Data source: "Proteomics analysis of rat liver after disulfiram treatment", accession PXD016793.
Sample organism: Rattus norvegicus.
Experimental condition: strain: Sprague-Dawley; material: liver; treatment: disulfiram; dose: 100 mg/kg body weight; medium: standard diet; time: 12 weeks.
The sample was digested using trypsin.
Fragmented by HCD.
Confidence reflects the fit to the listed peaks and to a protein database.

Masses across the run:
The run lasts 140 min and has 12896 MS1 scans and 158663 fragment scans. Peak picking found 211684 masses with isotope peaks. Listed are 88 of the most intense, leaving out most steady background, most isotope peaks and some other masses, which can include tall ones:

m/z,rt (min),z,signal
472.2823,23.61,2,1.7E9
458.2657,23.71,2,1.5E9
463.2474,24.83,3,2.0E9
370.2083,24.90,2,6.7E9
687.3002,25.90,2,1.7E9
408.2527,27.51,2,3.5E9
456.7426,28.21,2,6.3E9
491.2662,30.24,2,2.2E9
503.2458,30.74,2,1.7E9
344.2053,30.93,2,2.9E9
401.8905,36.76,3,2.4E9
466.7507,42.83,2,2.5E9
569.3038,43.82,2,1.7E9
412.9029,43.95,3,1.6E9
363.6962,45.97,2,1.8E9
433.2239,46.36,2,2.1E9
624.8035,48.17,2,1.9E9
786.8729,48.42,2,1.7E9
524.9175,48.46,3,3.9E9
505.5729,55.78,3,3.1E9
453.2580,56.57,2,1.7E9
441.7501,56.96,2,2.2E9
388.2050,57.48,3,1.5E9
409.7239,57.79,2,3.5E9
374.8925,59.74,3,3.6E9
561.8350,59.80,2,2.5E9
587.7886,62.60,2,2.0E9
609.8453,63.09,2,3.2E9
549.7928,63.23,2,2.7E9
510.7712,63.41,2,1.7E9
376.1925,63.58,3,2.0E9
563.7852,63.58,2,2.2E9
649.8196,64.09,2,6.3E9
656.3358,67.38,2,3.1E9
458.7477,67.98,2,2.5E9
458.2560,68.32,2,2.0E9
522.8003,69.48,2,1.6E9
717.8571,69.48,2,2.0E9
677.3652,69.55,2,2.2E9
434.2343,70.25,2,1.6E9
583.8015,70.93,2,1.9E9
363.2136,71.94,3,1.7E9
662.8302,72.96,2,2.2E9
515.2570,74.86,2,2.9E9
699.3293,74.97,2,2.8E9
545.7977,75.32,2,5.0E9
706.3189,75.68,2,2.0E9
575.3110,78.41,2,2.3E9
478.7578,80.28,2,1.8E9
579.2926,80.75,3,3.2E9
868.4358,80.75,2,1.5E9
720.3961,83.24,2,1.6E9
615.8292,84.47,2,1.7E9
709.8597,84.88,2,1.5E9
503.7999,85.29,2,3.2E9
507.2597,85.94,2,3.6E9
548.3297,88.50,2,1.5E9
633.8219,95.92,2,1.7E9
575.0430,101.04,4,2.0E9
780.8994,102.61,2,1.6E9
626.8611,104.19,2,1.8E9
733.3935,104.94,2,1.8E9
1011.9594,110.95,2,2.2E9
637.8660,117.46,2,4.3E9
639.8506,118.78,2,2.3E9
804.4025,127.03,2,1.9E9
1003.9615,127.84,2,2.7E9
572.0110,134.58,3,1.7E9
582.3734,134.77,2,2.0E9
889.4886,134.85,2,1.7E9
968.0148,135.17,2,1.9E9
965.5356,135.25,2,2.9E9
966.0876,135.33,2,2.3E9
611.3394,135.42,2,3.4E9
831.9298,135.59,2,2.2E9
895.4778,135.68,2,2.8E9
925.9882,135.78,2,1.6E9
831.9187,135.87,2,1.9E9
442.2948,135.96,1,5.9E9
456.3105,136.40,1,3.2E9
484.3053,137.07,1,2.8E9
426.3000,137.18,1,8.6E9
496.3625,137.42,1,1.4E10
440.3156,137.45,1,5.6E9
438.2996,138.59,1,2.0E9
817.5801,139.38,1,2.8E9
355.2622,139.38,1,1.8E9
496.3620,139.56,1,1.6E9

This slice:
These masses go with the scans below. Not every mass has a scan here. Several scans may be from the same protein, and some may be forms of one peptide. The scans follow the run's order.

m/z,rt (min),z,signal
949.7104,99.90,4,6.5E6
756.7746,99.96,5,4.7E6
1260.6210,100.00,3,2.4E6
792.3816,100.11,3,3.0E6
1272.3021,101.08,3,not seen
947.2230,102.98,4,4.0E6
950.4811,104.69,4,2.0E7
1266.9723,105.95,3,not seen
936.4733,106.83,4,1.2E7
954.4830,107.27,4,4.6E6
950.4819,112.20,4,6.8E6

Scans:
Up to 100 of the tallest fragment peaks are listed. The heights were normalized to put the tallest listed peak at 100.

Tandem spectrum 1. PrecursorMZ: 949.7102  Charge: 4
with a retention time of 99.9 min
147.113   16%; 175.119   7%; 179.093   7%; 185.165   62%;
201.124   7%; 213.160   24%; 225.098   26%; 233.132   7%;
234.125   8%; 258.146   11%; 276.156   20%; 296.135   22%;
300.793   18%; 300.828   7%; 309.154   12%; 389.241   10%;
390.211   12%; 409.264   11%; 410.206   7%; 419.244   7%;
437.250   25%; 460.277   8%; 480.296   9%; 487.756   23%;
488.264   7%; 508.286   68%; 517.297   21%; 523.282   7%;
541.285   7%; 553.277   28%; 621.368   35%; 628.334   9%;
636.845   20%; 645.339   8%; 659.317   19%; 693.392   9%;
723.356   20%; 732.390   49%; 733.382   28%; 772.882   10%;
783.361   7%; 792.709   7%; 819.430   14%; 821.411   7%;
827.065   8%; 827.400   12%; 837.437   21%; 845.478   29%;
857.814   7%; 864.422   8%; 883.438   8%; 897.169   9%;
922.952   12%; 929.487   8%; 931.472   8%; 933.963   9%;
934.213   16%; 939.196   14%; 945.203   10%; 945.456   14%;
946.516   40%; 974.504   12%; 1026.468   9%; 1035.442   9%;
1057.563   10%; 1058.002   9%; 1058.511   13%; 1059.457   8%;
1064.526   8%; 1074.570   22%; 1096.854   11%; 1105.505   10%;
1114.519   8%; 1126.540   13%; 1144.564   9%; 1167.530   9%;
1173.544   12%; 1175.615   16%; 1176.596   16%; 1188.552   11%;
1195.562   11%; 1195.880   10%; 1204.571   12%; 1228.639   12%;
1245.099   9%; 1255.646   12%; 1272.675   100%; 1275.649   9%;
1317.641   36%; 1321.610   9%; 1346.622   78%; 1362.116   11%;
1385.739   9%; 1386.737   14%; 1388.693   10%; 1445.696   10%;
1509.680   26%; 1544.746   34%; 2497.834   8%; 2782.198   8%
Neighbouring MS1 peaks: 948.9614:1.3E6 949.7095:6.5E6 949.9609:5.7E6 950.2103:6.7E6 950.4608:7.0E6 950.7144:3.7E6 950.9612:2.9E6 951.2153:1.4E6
Candidate: VISHAISEHVEDAGVHSGDATLM[+15.9949]LPTQTISQGAIEK + a potassium ion in place of a proton (+37.956 Da) (site open), 90%
From: Carbamoyl-phosphate synthase [ammonia], mitochondrial (Cps1, P07756)
Assignments:
147.113 → y1
276.156 → y2
389.241 → y3
460.277 → y4
517.297 → y5
732.390 → y7
845.478 → y8
946.516 → y9
1074.570 → y10
1175.615 → y11
1272.675 → y12
636.845 → y12²⁺
1385.739 → y13
693.392 → y13²⁺
1058.002 → y20²⁺
1126.540 → y21²⁺
1204.571 → y23²⁺
827.065 → y24³⁺
1362.116 → y26²⁺
1096.854 → y31³⁺
213.160 → b2
437.250 → b4
508.286 → b5
621.368 → b6
837.437 → b8
974.504 → b9
487.756 → b9²⁺
1317.641 → b12
659.317 → b12²⁺
1388.693 → b13
1445.696 → b14
723.356 → b14²⁺
1544.746 → b15
772.882 → b15²⁺
258.146 → y2-H2O
628.334 → y6-NH3
929.487 → y9-NH3
1057.563 → y10-NH3
1255.646 → y12-NH3
1195.562 → y23-H2O²⁺
419.244 → b4-H2O
819.430 → b8-H2O
185.165 → a2
945.203 → prec-H2O⁴⁺
945.456 → prec-NH3⁴⁺
201.124 → int IS
225.098 → int SH
296.135 → int SHA
827.400 → y24³⁺+i
1058.511 → y20²⁺+i
1386.737 → y13+i

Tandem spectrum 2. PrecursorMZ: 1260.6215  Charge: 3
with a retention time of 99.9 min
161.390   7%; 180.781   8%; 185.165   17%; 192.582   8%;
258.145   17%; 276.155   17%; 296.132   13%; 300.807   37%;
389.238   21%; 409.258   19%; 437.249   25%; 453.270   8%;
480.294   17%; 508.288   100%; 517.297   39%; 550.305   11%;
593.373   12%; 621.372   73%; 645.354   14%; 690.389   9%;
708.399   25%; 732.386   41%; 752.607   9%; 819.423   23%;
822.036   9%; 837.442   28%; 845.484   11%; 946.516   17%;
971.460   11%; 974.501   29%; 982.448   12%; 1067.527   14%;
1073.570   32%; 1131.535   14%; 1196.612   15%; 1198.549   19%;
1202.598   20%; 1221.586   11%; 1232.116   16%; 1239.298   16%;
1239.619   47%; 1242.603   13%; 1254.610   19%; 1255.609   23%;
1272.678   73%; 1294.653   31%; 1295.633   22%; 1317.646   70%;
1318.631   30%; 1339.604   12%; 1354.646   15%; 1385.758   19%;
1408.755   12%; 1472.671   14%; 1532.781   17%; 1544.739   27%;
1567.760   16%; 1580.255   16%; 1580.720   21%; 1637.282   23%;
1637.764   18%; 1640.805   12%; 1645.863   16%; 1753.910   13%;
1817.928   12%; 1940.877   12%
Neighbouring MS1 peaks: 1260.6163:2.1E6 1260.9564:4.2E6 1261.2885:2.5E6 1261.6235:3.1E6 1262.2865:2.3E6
Against scan 1, the neutral mass is about 15.97 Da lighter. Recurring here: scan 1's y2, y3, y5, y7, y8, y9, y12 and y13.
Candidate: VISHAISEHVEDAGVHSGDATLM[+15.9949]LPTQTISQGAIEK + a sodium ion in place of a proton (+21.982 Da) (site open), 90%
From: Carbamoyl-phosphate synthase [ammonia], mitochondrial (Cps1, P07756)
Assignments:
276.155 → y2
389.238 → y3
517.297 → y5
645.354 → y6
732.386 → y7
845.484 → y8
946.516 → y9
1272.678 → y12
1385.758 → y13
1532.781 → y14
1645.863 → y15
1232.116 → y24²⁺
1580.255 → y30²⁺
437.249 → b4
508.288 → b5
621.372 → b6
708.399 → b7
837.442 → b8
974.501 → b9
1073.570 → b10
1202.598 → b11
1317.646 → b12
1254.610 → b24²⁺
258.145 → y2-H2O
690.389 → b7-H2O
819.423 → b8-H2O
185.165 → a2
409.258 → a4
480.294 → a5
593.373 → a6
296.132 → int SHA

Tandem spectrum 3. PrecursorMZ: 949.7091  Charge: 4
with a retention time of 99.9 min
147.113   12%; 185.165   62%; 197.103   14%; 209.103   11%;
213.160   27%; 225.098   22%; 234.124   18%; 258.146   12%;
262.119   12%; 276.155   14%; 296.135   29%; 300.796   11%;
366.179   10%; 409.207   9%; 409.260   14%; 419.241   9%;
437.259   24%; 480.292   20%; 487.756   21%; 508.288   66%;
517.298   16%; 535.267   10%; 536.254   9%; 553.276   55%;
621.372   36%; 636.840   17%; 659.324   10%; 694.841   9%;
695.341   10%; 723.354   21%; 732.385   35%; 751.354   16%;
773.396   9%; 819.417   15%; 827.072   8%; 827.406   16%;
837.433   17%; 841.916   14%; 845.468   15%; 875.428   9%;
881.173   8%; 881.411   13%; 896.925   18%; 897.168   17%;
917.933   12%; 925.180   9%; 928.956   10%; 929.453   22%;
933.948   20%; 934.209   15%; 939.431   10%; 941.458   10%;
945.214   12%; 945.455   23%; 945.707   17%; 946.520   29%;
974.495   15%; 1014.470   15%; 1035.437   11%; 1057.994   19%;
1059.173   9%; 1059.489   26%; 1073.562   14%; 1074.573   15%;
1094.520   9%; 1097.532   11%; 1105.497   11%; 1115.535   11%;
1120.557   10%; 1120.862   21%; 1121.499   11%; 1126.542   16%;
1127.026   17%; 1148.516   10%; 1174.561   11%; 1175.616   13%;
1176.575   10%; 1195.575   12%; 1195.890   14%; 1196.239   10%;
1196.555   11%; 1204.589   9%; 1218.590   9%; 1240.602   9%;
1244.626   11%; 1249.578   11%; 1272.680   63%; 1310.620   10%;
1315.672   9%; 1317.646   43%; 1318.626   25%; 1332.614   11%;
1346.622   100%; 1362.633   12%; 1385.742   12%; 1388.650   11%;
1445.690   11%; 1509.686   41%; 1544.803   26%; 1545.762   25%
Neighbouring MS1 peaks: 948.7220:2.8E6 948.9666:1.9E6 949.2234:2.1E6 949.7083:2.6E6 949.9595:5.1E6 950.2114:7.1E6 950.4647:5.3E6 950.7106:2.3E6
Same precursor as scan 1 and at about the same time. A modification may sit on another residue here, which would move the fragments between the two sites. The peaks in common include that scan's y11, y12, y12²⁺, y13, y20²⁺, y21²⁺, y23²⁺ and y24³⁺.
Candidate: VISHAISEHVEDAGVHSGDATLM[+15.9949]LPTQTISQGAIEK with a calcium ion in place of two protons (+37.947 Da) (unlocalised), 90%
From: Carbamoyl-phosphate synthase [ammonia], mitochondrial (Cps1, P07756)
Assignments:
147.113 → y1
276.155 → y2
517.298 → y5
732.385 → y7
845.468 → y8
946.520 → y9
1074.573 → y10
1175.616 → y11
1272.680 → y12
636.840 → y12²⁺
1385.742 → y13
1014.470 → y19²⁺
1057.994 → y20²⁺
1126.542 → y21²⁺
751.354 → y21³⁺
1204.589 → y23²⁺
827.072 → y24³⁺
941.458 → y27³⁺
1059.173 → y30³⁺
213.160 → b2
437.259 → b4
508.288 → b5
621.372 → b6
837.433 → b8
974.495 → b9
487.756 → b9²⁺
1073.562 → b10
1317.646 → b12
659.324 → b12²⁺
694.841 → b13²⁺
1445.690 → b14
723.354 → b14²⁺
258.146 → y2-H2O
1195.575 → y23-H2O²⁺
419.241 → b4-H2O
185.165 → a2
480.292 → a5
945.214 → prec-H2O⁴⁺
945.455 → prec-NH3⁴⁺
197.103 → int SH-CO
209.103 → int HA
225.098 → int SH
296.135 → int SHA
366.179 → int EHV
695.341 → b13²⁺+i
827.406 → y24³⁺+i
945.707 → prec-NH3⁴⁺+i

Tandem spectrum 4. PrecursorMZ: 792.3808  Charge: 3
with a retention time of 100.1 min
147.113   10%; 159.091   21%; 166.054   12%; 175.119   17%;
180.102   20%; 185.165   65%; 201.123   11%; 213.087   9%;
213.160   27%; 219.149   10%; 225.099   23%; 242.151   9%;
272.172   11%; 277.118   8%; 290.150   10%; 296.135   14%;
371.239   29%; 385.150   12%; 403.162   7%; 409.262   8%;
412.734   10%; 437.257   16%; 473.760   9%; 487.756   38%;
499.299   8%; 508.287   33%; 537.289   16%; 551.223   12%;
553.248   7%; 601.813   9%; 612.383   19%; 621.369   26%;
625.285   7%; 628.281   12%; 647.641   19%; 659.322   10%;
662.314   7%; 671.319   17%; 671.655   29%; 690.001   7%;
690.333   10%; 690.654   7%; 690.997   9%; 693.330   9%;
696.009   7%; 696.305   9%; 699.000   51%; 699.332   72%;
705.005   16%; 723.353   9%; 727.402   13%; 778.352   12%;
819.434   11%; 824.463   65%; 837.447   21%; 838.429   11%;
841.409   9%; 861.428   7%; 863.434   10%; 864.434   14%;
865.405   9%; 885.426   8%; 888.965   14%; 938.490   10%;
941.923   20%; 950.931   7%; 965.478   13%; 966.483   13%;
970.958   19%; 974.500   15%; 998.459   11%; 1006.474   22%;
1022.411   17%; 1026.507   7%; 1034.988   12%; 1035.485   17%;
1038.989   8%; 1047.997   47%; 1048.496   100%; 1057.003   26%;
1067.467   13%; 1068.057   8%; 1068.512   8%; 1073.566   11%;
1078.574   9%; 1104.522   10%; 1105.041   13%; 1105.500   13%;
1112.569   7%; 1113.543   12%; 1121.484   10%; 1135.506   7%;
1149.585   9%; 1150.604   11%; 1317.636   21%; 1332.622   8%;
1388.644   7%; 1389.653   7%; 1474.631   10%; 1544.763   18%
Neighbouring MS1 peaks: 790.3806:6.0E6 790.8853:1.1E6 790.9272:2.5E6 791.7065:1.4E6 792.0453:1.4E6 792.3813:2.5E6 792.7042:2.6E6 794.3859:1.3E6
Compared with scan 2, this peptide measures about 1404.72 Da lighter. The peaks in common include that scan's b4, b5, b6, b8, b9, b10 and b12.
Candidate: VISHAISEHVEDAGVHSGDATLM, 99%
From: Carbamoyl-phosphate synthase [ammonia], mitochondrial (Cps1, P07756)
Assignments:
213.160 → b2
437.257 → b4
508.287 → b5
621.369 → b6
837.447 → b8
974.500 → b9
487.756 → b9²⁺
1073.566 → b10
537.289 → b10²⁺
601.813 → b11²⁺
1317.636 → b12
659.322 → b12²⁺
723.353 → b14²⁺
1544.763 → b15
841.409 → b16²⁺
970.958 → b19²⁺
1006.474 → b20²⁺
1057.003 → b21²⁺
1113.543 → b22²⁺
819.434 → b8-H2O
1047.997 → b21-H2O²⁺
1104.522 → b22-H2O²⁺
185.165 → a2
296.135 → int SHA
1048.496 → b21-H2O²⁺+i

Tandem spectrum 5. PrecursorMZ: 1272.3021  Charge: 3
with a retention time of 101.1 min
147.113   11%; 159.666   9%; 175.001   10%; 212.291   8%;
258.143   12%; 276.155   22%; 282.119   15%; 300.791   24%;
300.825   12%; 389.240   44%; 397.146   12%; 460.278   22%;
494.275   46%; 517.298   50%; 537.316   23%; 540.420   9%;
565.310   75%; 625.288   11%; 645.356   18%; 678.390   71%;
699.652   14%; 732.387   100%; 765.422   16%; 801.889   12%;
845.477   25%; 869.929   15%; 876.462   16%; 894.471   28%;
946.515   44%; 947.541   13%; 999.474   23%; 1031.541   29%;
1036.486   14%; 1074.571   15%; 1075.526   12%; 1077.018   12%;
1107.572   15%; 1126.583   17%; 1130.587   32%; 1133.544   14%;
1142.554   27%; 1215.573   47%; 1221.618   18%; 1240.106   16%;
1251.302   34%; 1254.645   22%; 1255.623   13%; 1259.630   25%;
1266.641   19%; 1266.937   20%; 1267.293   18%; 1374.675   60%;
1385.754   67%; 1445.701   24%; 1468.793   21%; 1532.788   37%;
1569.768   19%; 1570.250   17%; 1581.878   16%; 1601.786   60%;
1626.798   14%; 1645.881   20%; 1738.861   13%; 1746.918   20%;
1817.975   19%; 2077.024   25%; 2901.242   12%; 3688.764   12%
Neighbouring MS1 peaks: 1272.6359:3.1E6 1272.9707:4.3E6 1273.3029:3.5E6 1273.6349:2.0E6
Against scan 1, the neutral mass is about 19.07 Da heavier. Shared peaks include that scan's y3, y4, y5, y7, y8, y9, y10 and y13.
Candidate: VISH[+57.0215]AISEHVEDAGVHSGDATLM[+15.9949]LPTQTISQGAIEK, 65%; [+57.0215]-VISHAISEHVEDAGVHSGDATLM[+15.9949]LPTQTISQGAIEK, 5%
From: Carbamoyl-phosphate synthase [ammonia], mitochondrial (Cps1, P07756), if the peptide is right
Assignments (best match):
147.113 → y1
276.155 → y2
389.240 → y3
460.278 → y4
517.298 → y5
645.356 → y6
732.387 → y7
845.477 → y8
946.515 → y9
1074.571 → y10
1385.754 → y13
1532.788 → y14
1645.881 → y15
1746.918 → y16
1817.975 → y17
2077.024 → y20
1107.572 → y21²⁺
494.275 → b4
565.310 → b5
678.390 → b6
765.422 → b7
894.471 → b8
1031.541 → b9
1130.587 → b10
1259.630 → b11
1374.675 → b12
1445.701 → b13
1601.786 → b15
1738.861 → b16
869.929 → b16²⁺
999.474 → b19²⁺
1215.573 → b23²⁺
258.143 → y2-H2O
1254.645 → y12-H2O
1468.793 → y14-CH4SO
1581.878 → y15-CH4SO
876.462 → b8-H2O
537.316 → a5
1266.641 → prec-NH3³⁺
282.119 → int SH[+57.0215]
397.146 → int HSGD

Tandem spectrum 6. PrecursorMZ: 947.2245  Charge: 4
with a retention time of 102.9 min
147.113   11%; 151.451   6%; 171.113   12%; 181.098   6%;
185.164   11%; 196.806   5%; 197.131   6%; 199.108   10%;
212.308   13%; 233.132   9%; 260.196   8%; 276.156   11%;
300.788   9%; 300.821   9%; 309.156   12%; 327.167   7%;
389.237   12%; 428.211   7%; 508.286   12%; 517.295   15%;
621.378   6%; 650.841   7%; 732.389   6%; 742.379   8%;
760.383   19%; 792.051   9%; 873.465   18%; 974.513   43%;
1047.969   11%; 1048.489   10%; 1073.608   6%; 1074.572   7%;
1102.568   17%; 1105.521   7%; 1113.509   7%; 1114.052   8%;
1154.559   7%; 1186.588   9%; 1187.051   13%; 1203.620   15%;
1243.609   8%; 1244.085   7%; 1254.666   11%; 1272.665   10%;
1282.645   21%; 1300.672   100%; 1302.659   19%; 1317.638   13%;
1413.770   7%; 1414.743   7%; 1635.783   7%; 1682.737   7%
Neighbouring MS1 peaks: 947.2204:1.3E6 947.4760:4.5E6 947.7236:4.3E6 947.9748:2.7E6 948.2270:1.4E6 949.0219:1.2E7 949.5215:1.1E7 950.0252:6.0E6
Candidate: VISHAISEHVEDAGVHSGDATLM[+15.9949]LPTQTIS[+27.9949]QGAIEK, 35%
From: Carbamoyl-phosphate synthase [ammonia], mitochondrial (Cps1, P07756), if the peptide is right
Assignments:
147.113 → y1
276.156 → y2
389.237 → y3
517.295 → y5
760.383 → y7
873.465 → y8
1102.568 → y10
1203.620 → y11
1300.672 → y12
650.841 → y12²⁺
1413.770 → y13
508.286 → b5
621.378 → b6
974.513 → b9
1317.638 → b12
1187.051 → b23²⁺
1243.609 → b24²⁺
742.379 → y7-H2O
1186.588 → y11-NH3
1282.645 → y12-H2O
185.164 → a2
171.113 → int PT-CO
181.098 → int PT-H2O
199.108 → int PT
309.156 → int PTQ-H2O
327.167 → int PTQ
428.211 → int PTQT

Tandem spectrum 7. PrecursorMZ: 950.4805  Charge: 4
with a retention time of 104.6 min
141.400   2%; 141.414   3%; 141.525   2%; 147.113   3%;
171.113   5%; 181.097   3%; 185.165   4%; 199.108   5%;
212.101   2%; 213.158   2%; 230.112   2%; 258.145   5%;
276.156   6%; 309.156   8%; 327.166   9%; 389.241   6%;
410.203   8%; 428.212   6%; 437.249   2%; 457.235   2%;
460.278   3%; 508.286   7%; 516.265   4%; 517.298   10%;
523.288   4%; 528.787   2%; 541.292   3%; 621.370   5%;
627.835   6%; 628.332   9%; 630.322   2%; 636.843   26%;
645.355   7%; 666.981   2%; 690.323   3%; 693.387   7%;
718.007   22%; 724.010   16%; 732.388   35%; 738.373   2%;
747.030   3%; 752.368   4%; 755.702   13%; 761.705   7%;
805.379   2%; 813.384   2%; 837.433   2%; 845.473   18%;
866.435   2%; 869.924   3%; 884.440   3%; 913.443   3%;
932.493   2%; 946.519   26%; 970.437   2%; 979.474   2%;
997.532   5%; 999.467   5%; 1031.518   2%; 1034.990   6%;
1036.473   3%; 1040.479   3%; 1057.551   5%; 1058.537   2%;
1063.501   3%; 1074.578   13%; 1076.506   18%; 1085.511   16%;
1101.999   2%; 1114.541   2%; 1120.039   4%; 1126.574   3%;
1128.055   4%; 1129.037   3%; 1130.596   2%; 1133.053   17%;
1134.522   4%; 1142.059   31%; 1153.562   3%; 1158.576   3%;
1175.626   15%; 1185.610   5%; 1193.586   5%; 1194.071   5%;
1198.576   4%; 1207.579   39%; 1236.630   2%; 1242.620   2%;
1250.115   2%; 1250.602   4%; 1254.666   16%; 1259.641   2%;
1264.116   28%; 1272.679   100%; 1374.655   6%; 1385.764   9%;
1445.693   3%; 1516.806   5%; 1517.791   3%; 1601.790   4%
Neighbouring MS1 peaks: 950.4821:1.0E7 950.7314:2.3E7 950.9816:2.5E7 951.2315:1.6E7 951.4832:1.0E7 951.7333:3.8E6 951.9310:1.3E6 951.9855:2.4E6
Relative to scan 4, this peptide measures about 1423.77 Da heavier. Shared peaks include scan 4's b2, b4, b5 and b6.
Candidate: VISHAISEH[+57.0215]VEDAGVHSGDATLMLPTQTISQGAIEK, 70%
From: Carbamoyl-phosphate synthase [ammonia], mitochondrial (Cps1, P07756), if the peptide is right
Assignments:
147.113 → y1
276.156 → y2
389.241 → y3
460.278 → y4
517.298 → y5
645.355 → y6
732.388 → y7
845.473 → y8
946.519 → y9
1074.578 → y10
1175.626 → y11
1272.679 → y12
636.843 → y12²⁺
1385.764 → y13
693.387 → y13²⁺
1516.806 → y14
213.158 → b2
437.249 → b4
508.286 → b5
621.370 → b6
1031.518 → b9
516.265 → b9²⁺
1130.596 → b10
1259.641 → b11
630.322 → b11²⁺
1374.655 → b12
1445.693 → b13
1601.790 → b15
869.924 → b16²⁺
913.443 → b17²⁺
999.467 → b19²⁺
1034.990 → b20²⁺
690.323 → b20³⁺
1085.511 → b21²⁺
724.010 → b21³⁺
1142.059 → b22²⁺
761.705 → b22³⁺
1207.579 → b23²⁺
805.379 → b23³⁺
1264.116 → b24²⁺
258.145 → y2-H2O
628.332 → y6-NH3
1057.551 → y10-NH3
528.787 → y10-H2O²⁺
1254.666 → y12-H2O
627.835 → y12-H2O²⁺
1076.506 → b21-H2O²⁺
1133.053 → b22-H2O²⁺
1198.576 → b23-H2O²⁺
185.165 → a2
171.113 → int PT-CO
181.097 → int PT-H2O
199.108 → int PT
212.101 → int TQ-H2O
230.112 → int TQ
309.156 → int PTQ-H2O
327.166 → int PTQ
428.212 → int PTQT

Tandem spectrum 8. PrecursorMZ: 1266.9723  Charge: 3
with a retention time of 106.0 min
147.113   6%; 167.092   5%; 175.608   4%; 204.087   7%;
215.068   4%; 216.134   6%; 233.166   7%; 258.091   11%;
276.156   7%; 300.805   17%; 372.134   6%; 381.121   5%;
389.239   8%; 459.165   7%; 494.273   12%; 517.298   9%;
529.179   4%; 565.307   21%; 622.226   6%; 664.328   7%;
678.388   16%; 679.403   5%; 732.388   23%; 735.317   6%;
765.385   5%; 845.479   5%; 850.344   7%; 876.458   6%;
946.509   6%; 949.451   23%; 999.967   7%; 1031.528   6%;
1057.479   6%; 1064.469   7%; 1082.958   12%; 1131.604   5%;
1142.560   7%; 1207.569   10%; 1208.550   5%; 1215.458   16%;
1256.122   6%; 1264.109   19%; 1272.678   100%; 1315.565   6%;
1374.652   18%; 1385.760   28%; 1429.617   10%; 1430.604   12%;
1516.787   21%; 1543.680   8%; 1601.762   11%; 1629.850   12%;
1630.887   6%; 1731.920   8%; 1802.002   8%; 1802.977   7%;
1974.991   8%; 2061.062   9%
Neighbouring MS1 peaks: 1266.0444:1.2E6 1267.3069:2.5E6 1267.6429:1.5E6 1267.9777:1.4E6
Against scan 1, this peptide measures about 3.08 Da heavier. Shared peaks include scan 1's y2, y3, y5, y7, y8, y9, y12 and y13.
Candidate: VISH[+57.0215]AISEHVEDAGVHSGDATLMLPTQTISQGAIEK, 60%; [+57.0215]-VISHAISEHVEDAGVHSGDATLMLPTQTISQGAIEK, 15%
From: Carbamoyl-phosphate synthase [ammonia], mitochondrial (Cps1, P07756), if the peptide is right
Assignments (best match):
147.113 → y1
276.156 → y2
389.239 → y3
517.298 → y5
732.388 → y7
845.479 → y8
946.509 → y9
1272.678 → y12
1385.760 → y13
1516.787 → y14
1802.002 → y17
2061.062 → y20
494.273 → b4
565.307 → b5
678.388 → b6
1031.528 → b9
1374.652 → b12
1601.762 → b15
1207.569 → b23²⁺
1264.109 → b24²⁺
876.458 → b8-H2O

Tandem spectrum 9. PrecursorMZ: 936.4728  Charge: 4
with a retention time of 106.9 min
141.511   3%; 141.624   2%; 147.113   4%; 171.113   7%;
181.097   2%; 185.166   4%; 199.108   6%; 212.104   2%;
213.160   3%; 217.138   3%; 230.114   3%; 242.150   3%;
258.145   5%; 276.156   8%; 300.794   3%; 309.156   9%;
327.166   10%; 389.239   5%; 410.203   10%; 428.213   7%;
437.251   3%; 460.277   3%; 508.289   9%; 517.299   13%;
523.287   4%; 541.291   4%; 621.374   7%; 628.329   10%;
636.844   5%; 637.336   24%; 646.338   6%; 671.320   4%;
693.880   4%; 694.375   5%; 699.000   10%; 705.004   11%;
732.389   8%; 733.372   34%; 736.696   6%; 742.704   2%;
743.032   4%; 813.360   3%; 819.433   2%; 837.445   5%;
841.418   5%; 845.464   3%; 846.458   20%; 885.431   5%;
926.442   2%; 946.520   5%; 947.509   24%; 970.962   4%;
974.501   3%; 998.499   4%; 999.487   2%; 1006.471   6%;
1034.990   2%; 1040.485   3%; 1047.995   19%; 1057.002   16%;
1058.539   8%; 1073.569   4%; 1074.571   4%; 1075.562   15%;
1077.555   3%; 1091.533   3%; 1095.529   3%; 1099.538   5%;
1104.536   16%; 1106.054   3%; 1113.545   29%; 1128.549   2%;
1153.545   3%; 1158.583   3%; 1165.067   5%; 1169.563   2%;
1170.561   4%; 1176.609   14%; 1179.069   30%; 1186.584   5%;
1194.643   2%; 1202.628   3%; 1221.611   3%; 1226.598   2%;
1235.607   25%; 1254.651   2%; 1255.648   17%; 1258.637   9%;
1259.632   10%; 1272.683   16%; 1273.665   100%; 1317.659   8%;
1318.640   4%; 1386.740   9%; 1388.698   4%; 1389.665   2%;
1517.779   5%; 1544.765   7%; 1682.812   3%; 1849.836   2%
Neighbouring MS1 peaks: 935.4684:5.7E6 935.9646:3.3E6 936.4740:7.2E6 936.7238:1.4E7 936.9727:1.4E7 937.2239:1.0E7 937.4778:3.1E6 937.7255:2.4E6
Against scan 4, the neutral mass is about 1367.74 Da heavier. The peaks in common include that scan's b10, b12, b15, b16²⁺, b19²⁺, b20²⁺, b21²⁺ and b22²⁺.
Candidate: VISHAISEHVEDAGVHSGDATLMLPTQTISQ[+0.9840]GAIEK, 95%
From: Carbamoyl-phosphate synthase [ammonia], mitochondrial (Cps1, P07756)
Assignments:
147.113 → y1
276.156 → y2
389.239 → y3
460.277 → y4
517.299 → y5
646.338 → y6
733.372 → y7
846.458 → y8
947.509 → y9
1075.562 → y10
1176.609 → y11
1273.665 → y12
637.336 → y12²⁺
1386.740 → y13
693.880 → y13²⁺
1517.779 → y14
213.160 → b2
437.251 → b4
508.289 → b5
621.374 → b6
837.445 → b8
974.501 → b9
1073.569 → b10
1202.628 → b11
1317.659 → b12
1388.698 → b13
1544.765 → b15
841.418 → b16²⁺
970.962 → b19²⁺
1006.471 → b20²⁺
671.320 → b20³⁺
1057.002 → b21²⁺
705.004 → b21³⁺
1113.545 → b22²⁺
742.704 → b22³⁺
1179.069 → b23²⁺
1235.607 → b24²⁺
258.145 → y2-H2O
628.329 → y6-H2O
1058.539 → y10-NH3
1158.583 → y11-H2O
1255.648 → y12-H2O
1091.533 → y21-NH3²⁺
819.433 → b8-H2O
1047.995 → b21-H2O²⁺
1104.536 → b22-H2O²⁺
1226.598 → b24-H2O²⁺
1389.665 → b27-H2O²⁺
185.166 → a2
171.113 → int PT-CO
181.097 → int PT-H2O
199.108 → int PT
212.104 → int TQ-H2O
230.114 → int TQ
242.150 → int GAI
309.156 → int PTQ-H2O
327.166 → int PTQ
428.213 → int PTQT
694.375 → y13²⁺+i
1074.571 → b10+i

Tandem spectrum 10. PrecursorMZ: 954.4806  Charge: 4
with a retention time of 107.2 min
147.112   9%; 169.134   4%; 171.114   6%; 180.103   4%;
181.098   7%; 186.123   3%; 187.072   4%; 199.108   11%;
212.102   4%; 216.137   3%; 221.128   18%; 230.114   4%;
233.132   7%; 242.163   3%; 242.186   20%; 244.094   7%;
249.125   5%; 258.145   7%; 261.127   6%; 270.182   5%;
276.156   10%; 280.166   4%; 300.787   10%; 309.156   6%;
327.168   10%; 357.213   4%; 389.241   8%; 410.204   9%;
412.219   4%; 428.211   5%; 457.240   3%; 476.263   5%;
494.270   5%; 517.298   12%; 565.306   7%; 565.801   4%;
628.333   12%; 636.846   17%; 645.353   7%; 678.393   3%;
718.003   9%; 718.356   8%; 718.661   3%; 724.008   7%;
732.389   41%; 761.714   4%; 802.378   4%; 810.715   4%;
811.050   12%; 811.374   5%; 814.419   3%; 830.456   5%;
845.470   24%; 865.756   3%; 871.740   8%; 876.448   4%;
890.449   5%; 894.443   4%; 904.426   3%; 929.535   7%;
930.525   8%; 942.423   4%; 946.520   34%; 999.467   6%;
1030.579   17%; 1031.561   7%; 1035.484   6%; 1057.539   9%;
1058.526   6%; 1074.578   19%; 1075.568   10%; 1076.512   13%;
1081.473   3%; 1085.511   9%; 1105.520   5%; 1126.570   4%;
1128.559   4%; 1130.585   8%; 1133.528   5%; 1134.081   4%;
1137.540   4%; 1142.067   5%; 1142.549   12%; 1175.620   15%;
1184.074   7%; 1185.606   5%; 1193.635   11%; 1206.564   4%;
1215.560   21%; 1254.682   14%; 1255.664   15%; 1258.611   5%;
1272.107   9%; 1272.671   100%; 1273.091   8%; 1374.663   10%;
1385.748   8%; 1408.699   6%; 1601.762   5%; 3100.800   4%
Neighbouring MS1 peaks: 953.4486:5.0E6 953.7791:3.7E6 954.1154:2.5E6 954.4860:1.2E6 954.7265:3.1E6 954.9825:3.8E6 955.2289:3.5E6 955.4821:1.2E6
Against scan 1, this peptide measures about 19.08 Da heavier. Shared peaks include scan 1's y7, y8, y9, y10, y11, y12, y12²⁺ and y13.
Candidate: [+57.0215]-VISHAISEHVEDAGVHSGDATLM[+15.9949]LPTQTISQGAIEK, 65%
From: Carbamoyl-phosphate synthase [ammonia], mitochondrial (Cps1, P07756), if the peptide is right
Assignments:
147.112 → y1
276.156 → y2
389.241 → y3
517.298 → y5
645.353 → y6
732.389 → y7
845.470 → y8
946.520 → y9
1074.578 → y10
1175.620 → y11
1272.671 → y12
636.846 → y12²⁺
1385.748 → y13
1185.606 → y23²⁺
814.419 → y24³⁺
270.182 → b2
357.213 → b3
494.270 → b4
565.306 → b5
678.393 → b6
1130.585 → b10
565.801 → b10²⁺
1374.663 → b12
1601.762 → b15
999.467 → b19²⁺
1085.511 → b21²⁺
724.008 → b21³⁺
1142.067 → b22²⁺
761.714 → b22³⁺
1215.560 → b23²⁺
810.715 → b23³⁺
1272.107 → b24²⁺
1057.539 → b30³⁺
258.145 → y2-H2O
628.333 → y6-NH3
1254.682 → y12-H2O
1255.664 → y12-NH3
476.263 → b4-H2O
876.448 → b8-H2O
904.426 → b17-H2O²⁺
1076.512 → b21-H2O²⁺
1206.564 → b23-H2O²⁺
242.186 → a2
171.114 → int PT-CO
181.098 → int PT-H2O
187.072 → int DA
199.108 → int PT
212.102 → int TQ-H2O
230.114 → int TQ
233.132 → int LM[+15.9949]-CO
244.094 → int DAG
261.127 → int LM[+15.9949]
309.156 → int PTQ-H2O
327.168 → int PTQ
428.211 → int PTQT

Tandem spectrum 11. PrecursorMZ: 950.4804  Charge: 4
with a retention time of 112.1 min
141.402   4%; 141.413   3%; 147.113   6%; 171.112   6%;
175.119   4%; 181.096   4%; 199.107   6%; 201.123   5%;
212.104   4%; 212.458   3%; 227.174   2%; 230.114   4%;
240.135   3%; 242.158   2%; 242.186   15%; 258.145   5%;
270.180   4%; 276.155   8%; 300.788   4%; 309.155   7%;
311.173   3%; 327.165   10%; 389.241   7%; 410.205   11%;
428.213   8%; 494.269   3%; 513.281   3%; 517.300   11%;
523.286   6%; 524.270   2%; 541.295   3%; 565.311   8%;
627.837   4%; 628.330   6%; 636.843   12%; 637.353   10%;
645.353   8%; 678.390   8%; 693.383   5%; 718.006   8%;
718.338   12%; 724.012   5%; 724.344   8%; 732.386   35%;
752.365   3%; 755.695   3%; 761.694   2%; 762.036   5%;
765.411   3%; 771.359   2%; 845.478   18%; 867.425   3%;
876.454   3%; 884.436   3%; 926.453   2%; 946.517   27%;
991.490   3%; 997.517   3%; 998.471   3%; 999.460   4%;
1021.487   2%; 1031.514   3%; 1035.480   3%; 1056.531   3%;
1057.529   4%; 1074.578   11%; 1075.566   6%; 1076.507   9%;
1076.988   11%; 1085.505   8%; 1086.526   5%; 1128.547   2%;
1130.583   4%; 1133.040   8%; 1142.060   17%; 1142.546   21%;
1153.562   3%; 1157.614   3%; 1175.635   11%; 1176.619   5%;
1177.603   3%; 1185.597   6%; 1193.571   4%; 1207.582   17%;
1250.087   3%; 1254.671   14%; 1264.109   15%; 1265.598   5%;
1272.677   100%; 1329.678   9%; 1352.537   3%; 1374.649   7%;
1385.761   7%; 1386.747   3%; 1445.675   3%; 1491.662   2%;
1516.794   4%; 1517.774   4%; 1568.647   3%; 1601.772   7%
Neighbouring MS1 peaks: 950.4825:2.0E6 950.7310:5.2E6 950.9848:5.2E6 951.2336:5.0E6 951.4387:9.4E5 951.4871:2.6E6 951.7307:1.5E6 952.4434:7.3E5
Against scan 9, this peptide measures about 56.03 Da heavier. Recurring here: scan 9's y1, y2, y3 and y5.
Candidate: [+57.0215]-VISHAISEHVEDAGVHSGDATLMLPTQTISQGAIEK, 55%; VISH[+57.0215]AISEHVEDAGVHSGDATLMLPTQTISQGAIEK, 15%
From: Carbamoyl-phosphate synthase [ammonia], mitochondrial (Cps1, P07756), if the peptide is right
Assignments (best match):
147.113 → y1
276.155 → y2
389.241 → y3
517.300 → y5
645.353 → y6
732.386 → y7
845.478 → y8
946.517 → y9
1074.578 → y10
1175.635 → y11
1272.677 → y12
636.843 → y12²⁺
1385.761 → y13
693.383 → y13²⁺
1516.794 → y14
1177.603 → y23²⁺
270.180 → b2
494.269 → b4
565.311 → b5
678.390 → b6
765.411 → b7
1031.514 → b9
1130.583 → b10
1374.649 → b12
1445.675 → b13
1601.772 → b15
999.460 → b19²⁺
1085.505 → b21²⁺
724.012 → b21³⁺
1142.060 → b22²⁺
761.694 → b22³⁺
1207.582 → b23²⁺
1264.109 → b24²⁺
258.145 → y2-H2O
628.330 → y6-NH3
1157.614 → y11-H2O
1254.671 → y12-H2O
627.837 → y12-H2O²⁺
876.454 → b8-H2O
1076.507 → b21-H2O²⁺
1133.040 → b22-H2O²⁺
242.186 → a2
171.112 → int PT-CO
181.096 → int PT-H2O
199.107 → int PT
201.123 → int IS
212.104 → int TQ-H2O
230.114 → int TQ
309.155 → int PTQ-H2O
327.165 → int PTQ
428.213 → int PTQT
541.295 → int PTQTI
724.344 → b21³⁺+i

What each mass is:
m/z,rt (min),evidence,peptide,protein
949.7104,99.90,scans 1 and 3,"VISHAISEHVEDAGVHSGDATLM[+15.9949]LPTQTISQGAIEK and a potassium ion in place of a proton (+37.956 Da), position not fixed by the fragments",Cps1
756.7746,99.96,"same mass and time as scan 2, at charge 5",VISHAISEHVEDAGVHSGDATLM[+15.9949]LPTQTISQGAIEK with a sodium ion in place of a proton (+21.982 Da) (unlocalised),Cps1
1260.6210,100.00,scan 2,"VISHAISEHVEDAGVHSGDATLM[+15.9949]LPTQTISQGAIEK plus a sodium ion in place of a proton (+21.982 Da), site not determined",Cps1
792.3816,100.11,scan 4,VISHAISEHVEDAGVHSGDATLM,Cps1
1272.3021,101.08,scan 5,VISH[+57.0215]AISEHVEDAGVHSGDATLM[+15.9949]LPTQTISQGAIEK (uncertain),"Cps1, if the peptide is right"
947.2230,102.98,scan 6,VISHAISEHVEDAGVHSGDATLM[+15.9949]LPTQTIS[+27.9949]QGAIEK (only a guess),"Cps1, if the peptide is right"
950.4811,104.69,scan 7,VISHAISEH[+57.0215]VEDAGVHSGDATLMLPTQTISQGAIEK (uncertain),"Cps1, if the peptide is right"
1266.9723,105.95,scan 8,VISH[+57.0215]AISEHVEDAGVHSGDATLMLPTQTISQGAIEK (uncertain),"Cps1, if the peptide is right"
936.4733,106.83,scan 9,VISHAISEHVEDAGVHSGDATLMLPTQTISQ[+0.9840]GAIEK,Cps1
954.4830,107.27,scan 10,[+57.0215]-VISHAISEHVEDAGVHSGDATLM[+15.9949]LPTQTISQGAIEK (uncertain),"Cps1, if the peptide is right"
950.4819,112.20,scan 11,[+57.0215]-VISHAISEHVEDAGVHSGDATLMLPTQTISQGAIEK (uncertain),"Cps1, if the peptide is right"

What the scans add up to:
- Scans 1, 2, 3, 4 and 9: 2 peptides of Carbamoyl-phosphate synthase [ammonia], mitochondrial (Cps1, P07756). These scans cover residues 1187-1222 of its 1500 residues. Scans 5, 6, 7, 8, 10 and 11 may belong here too.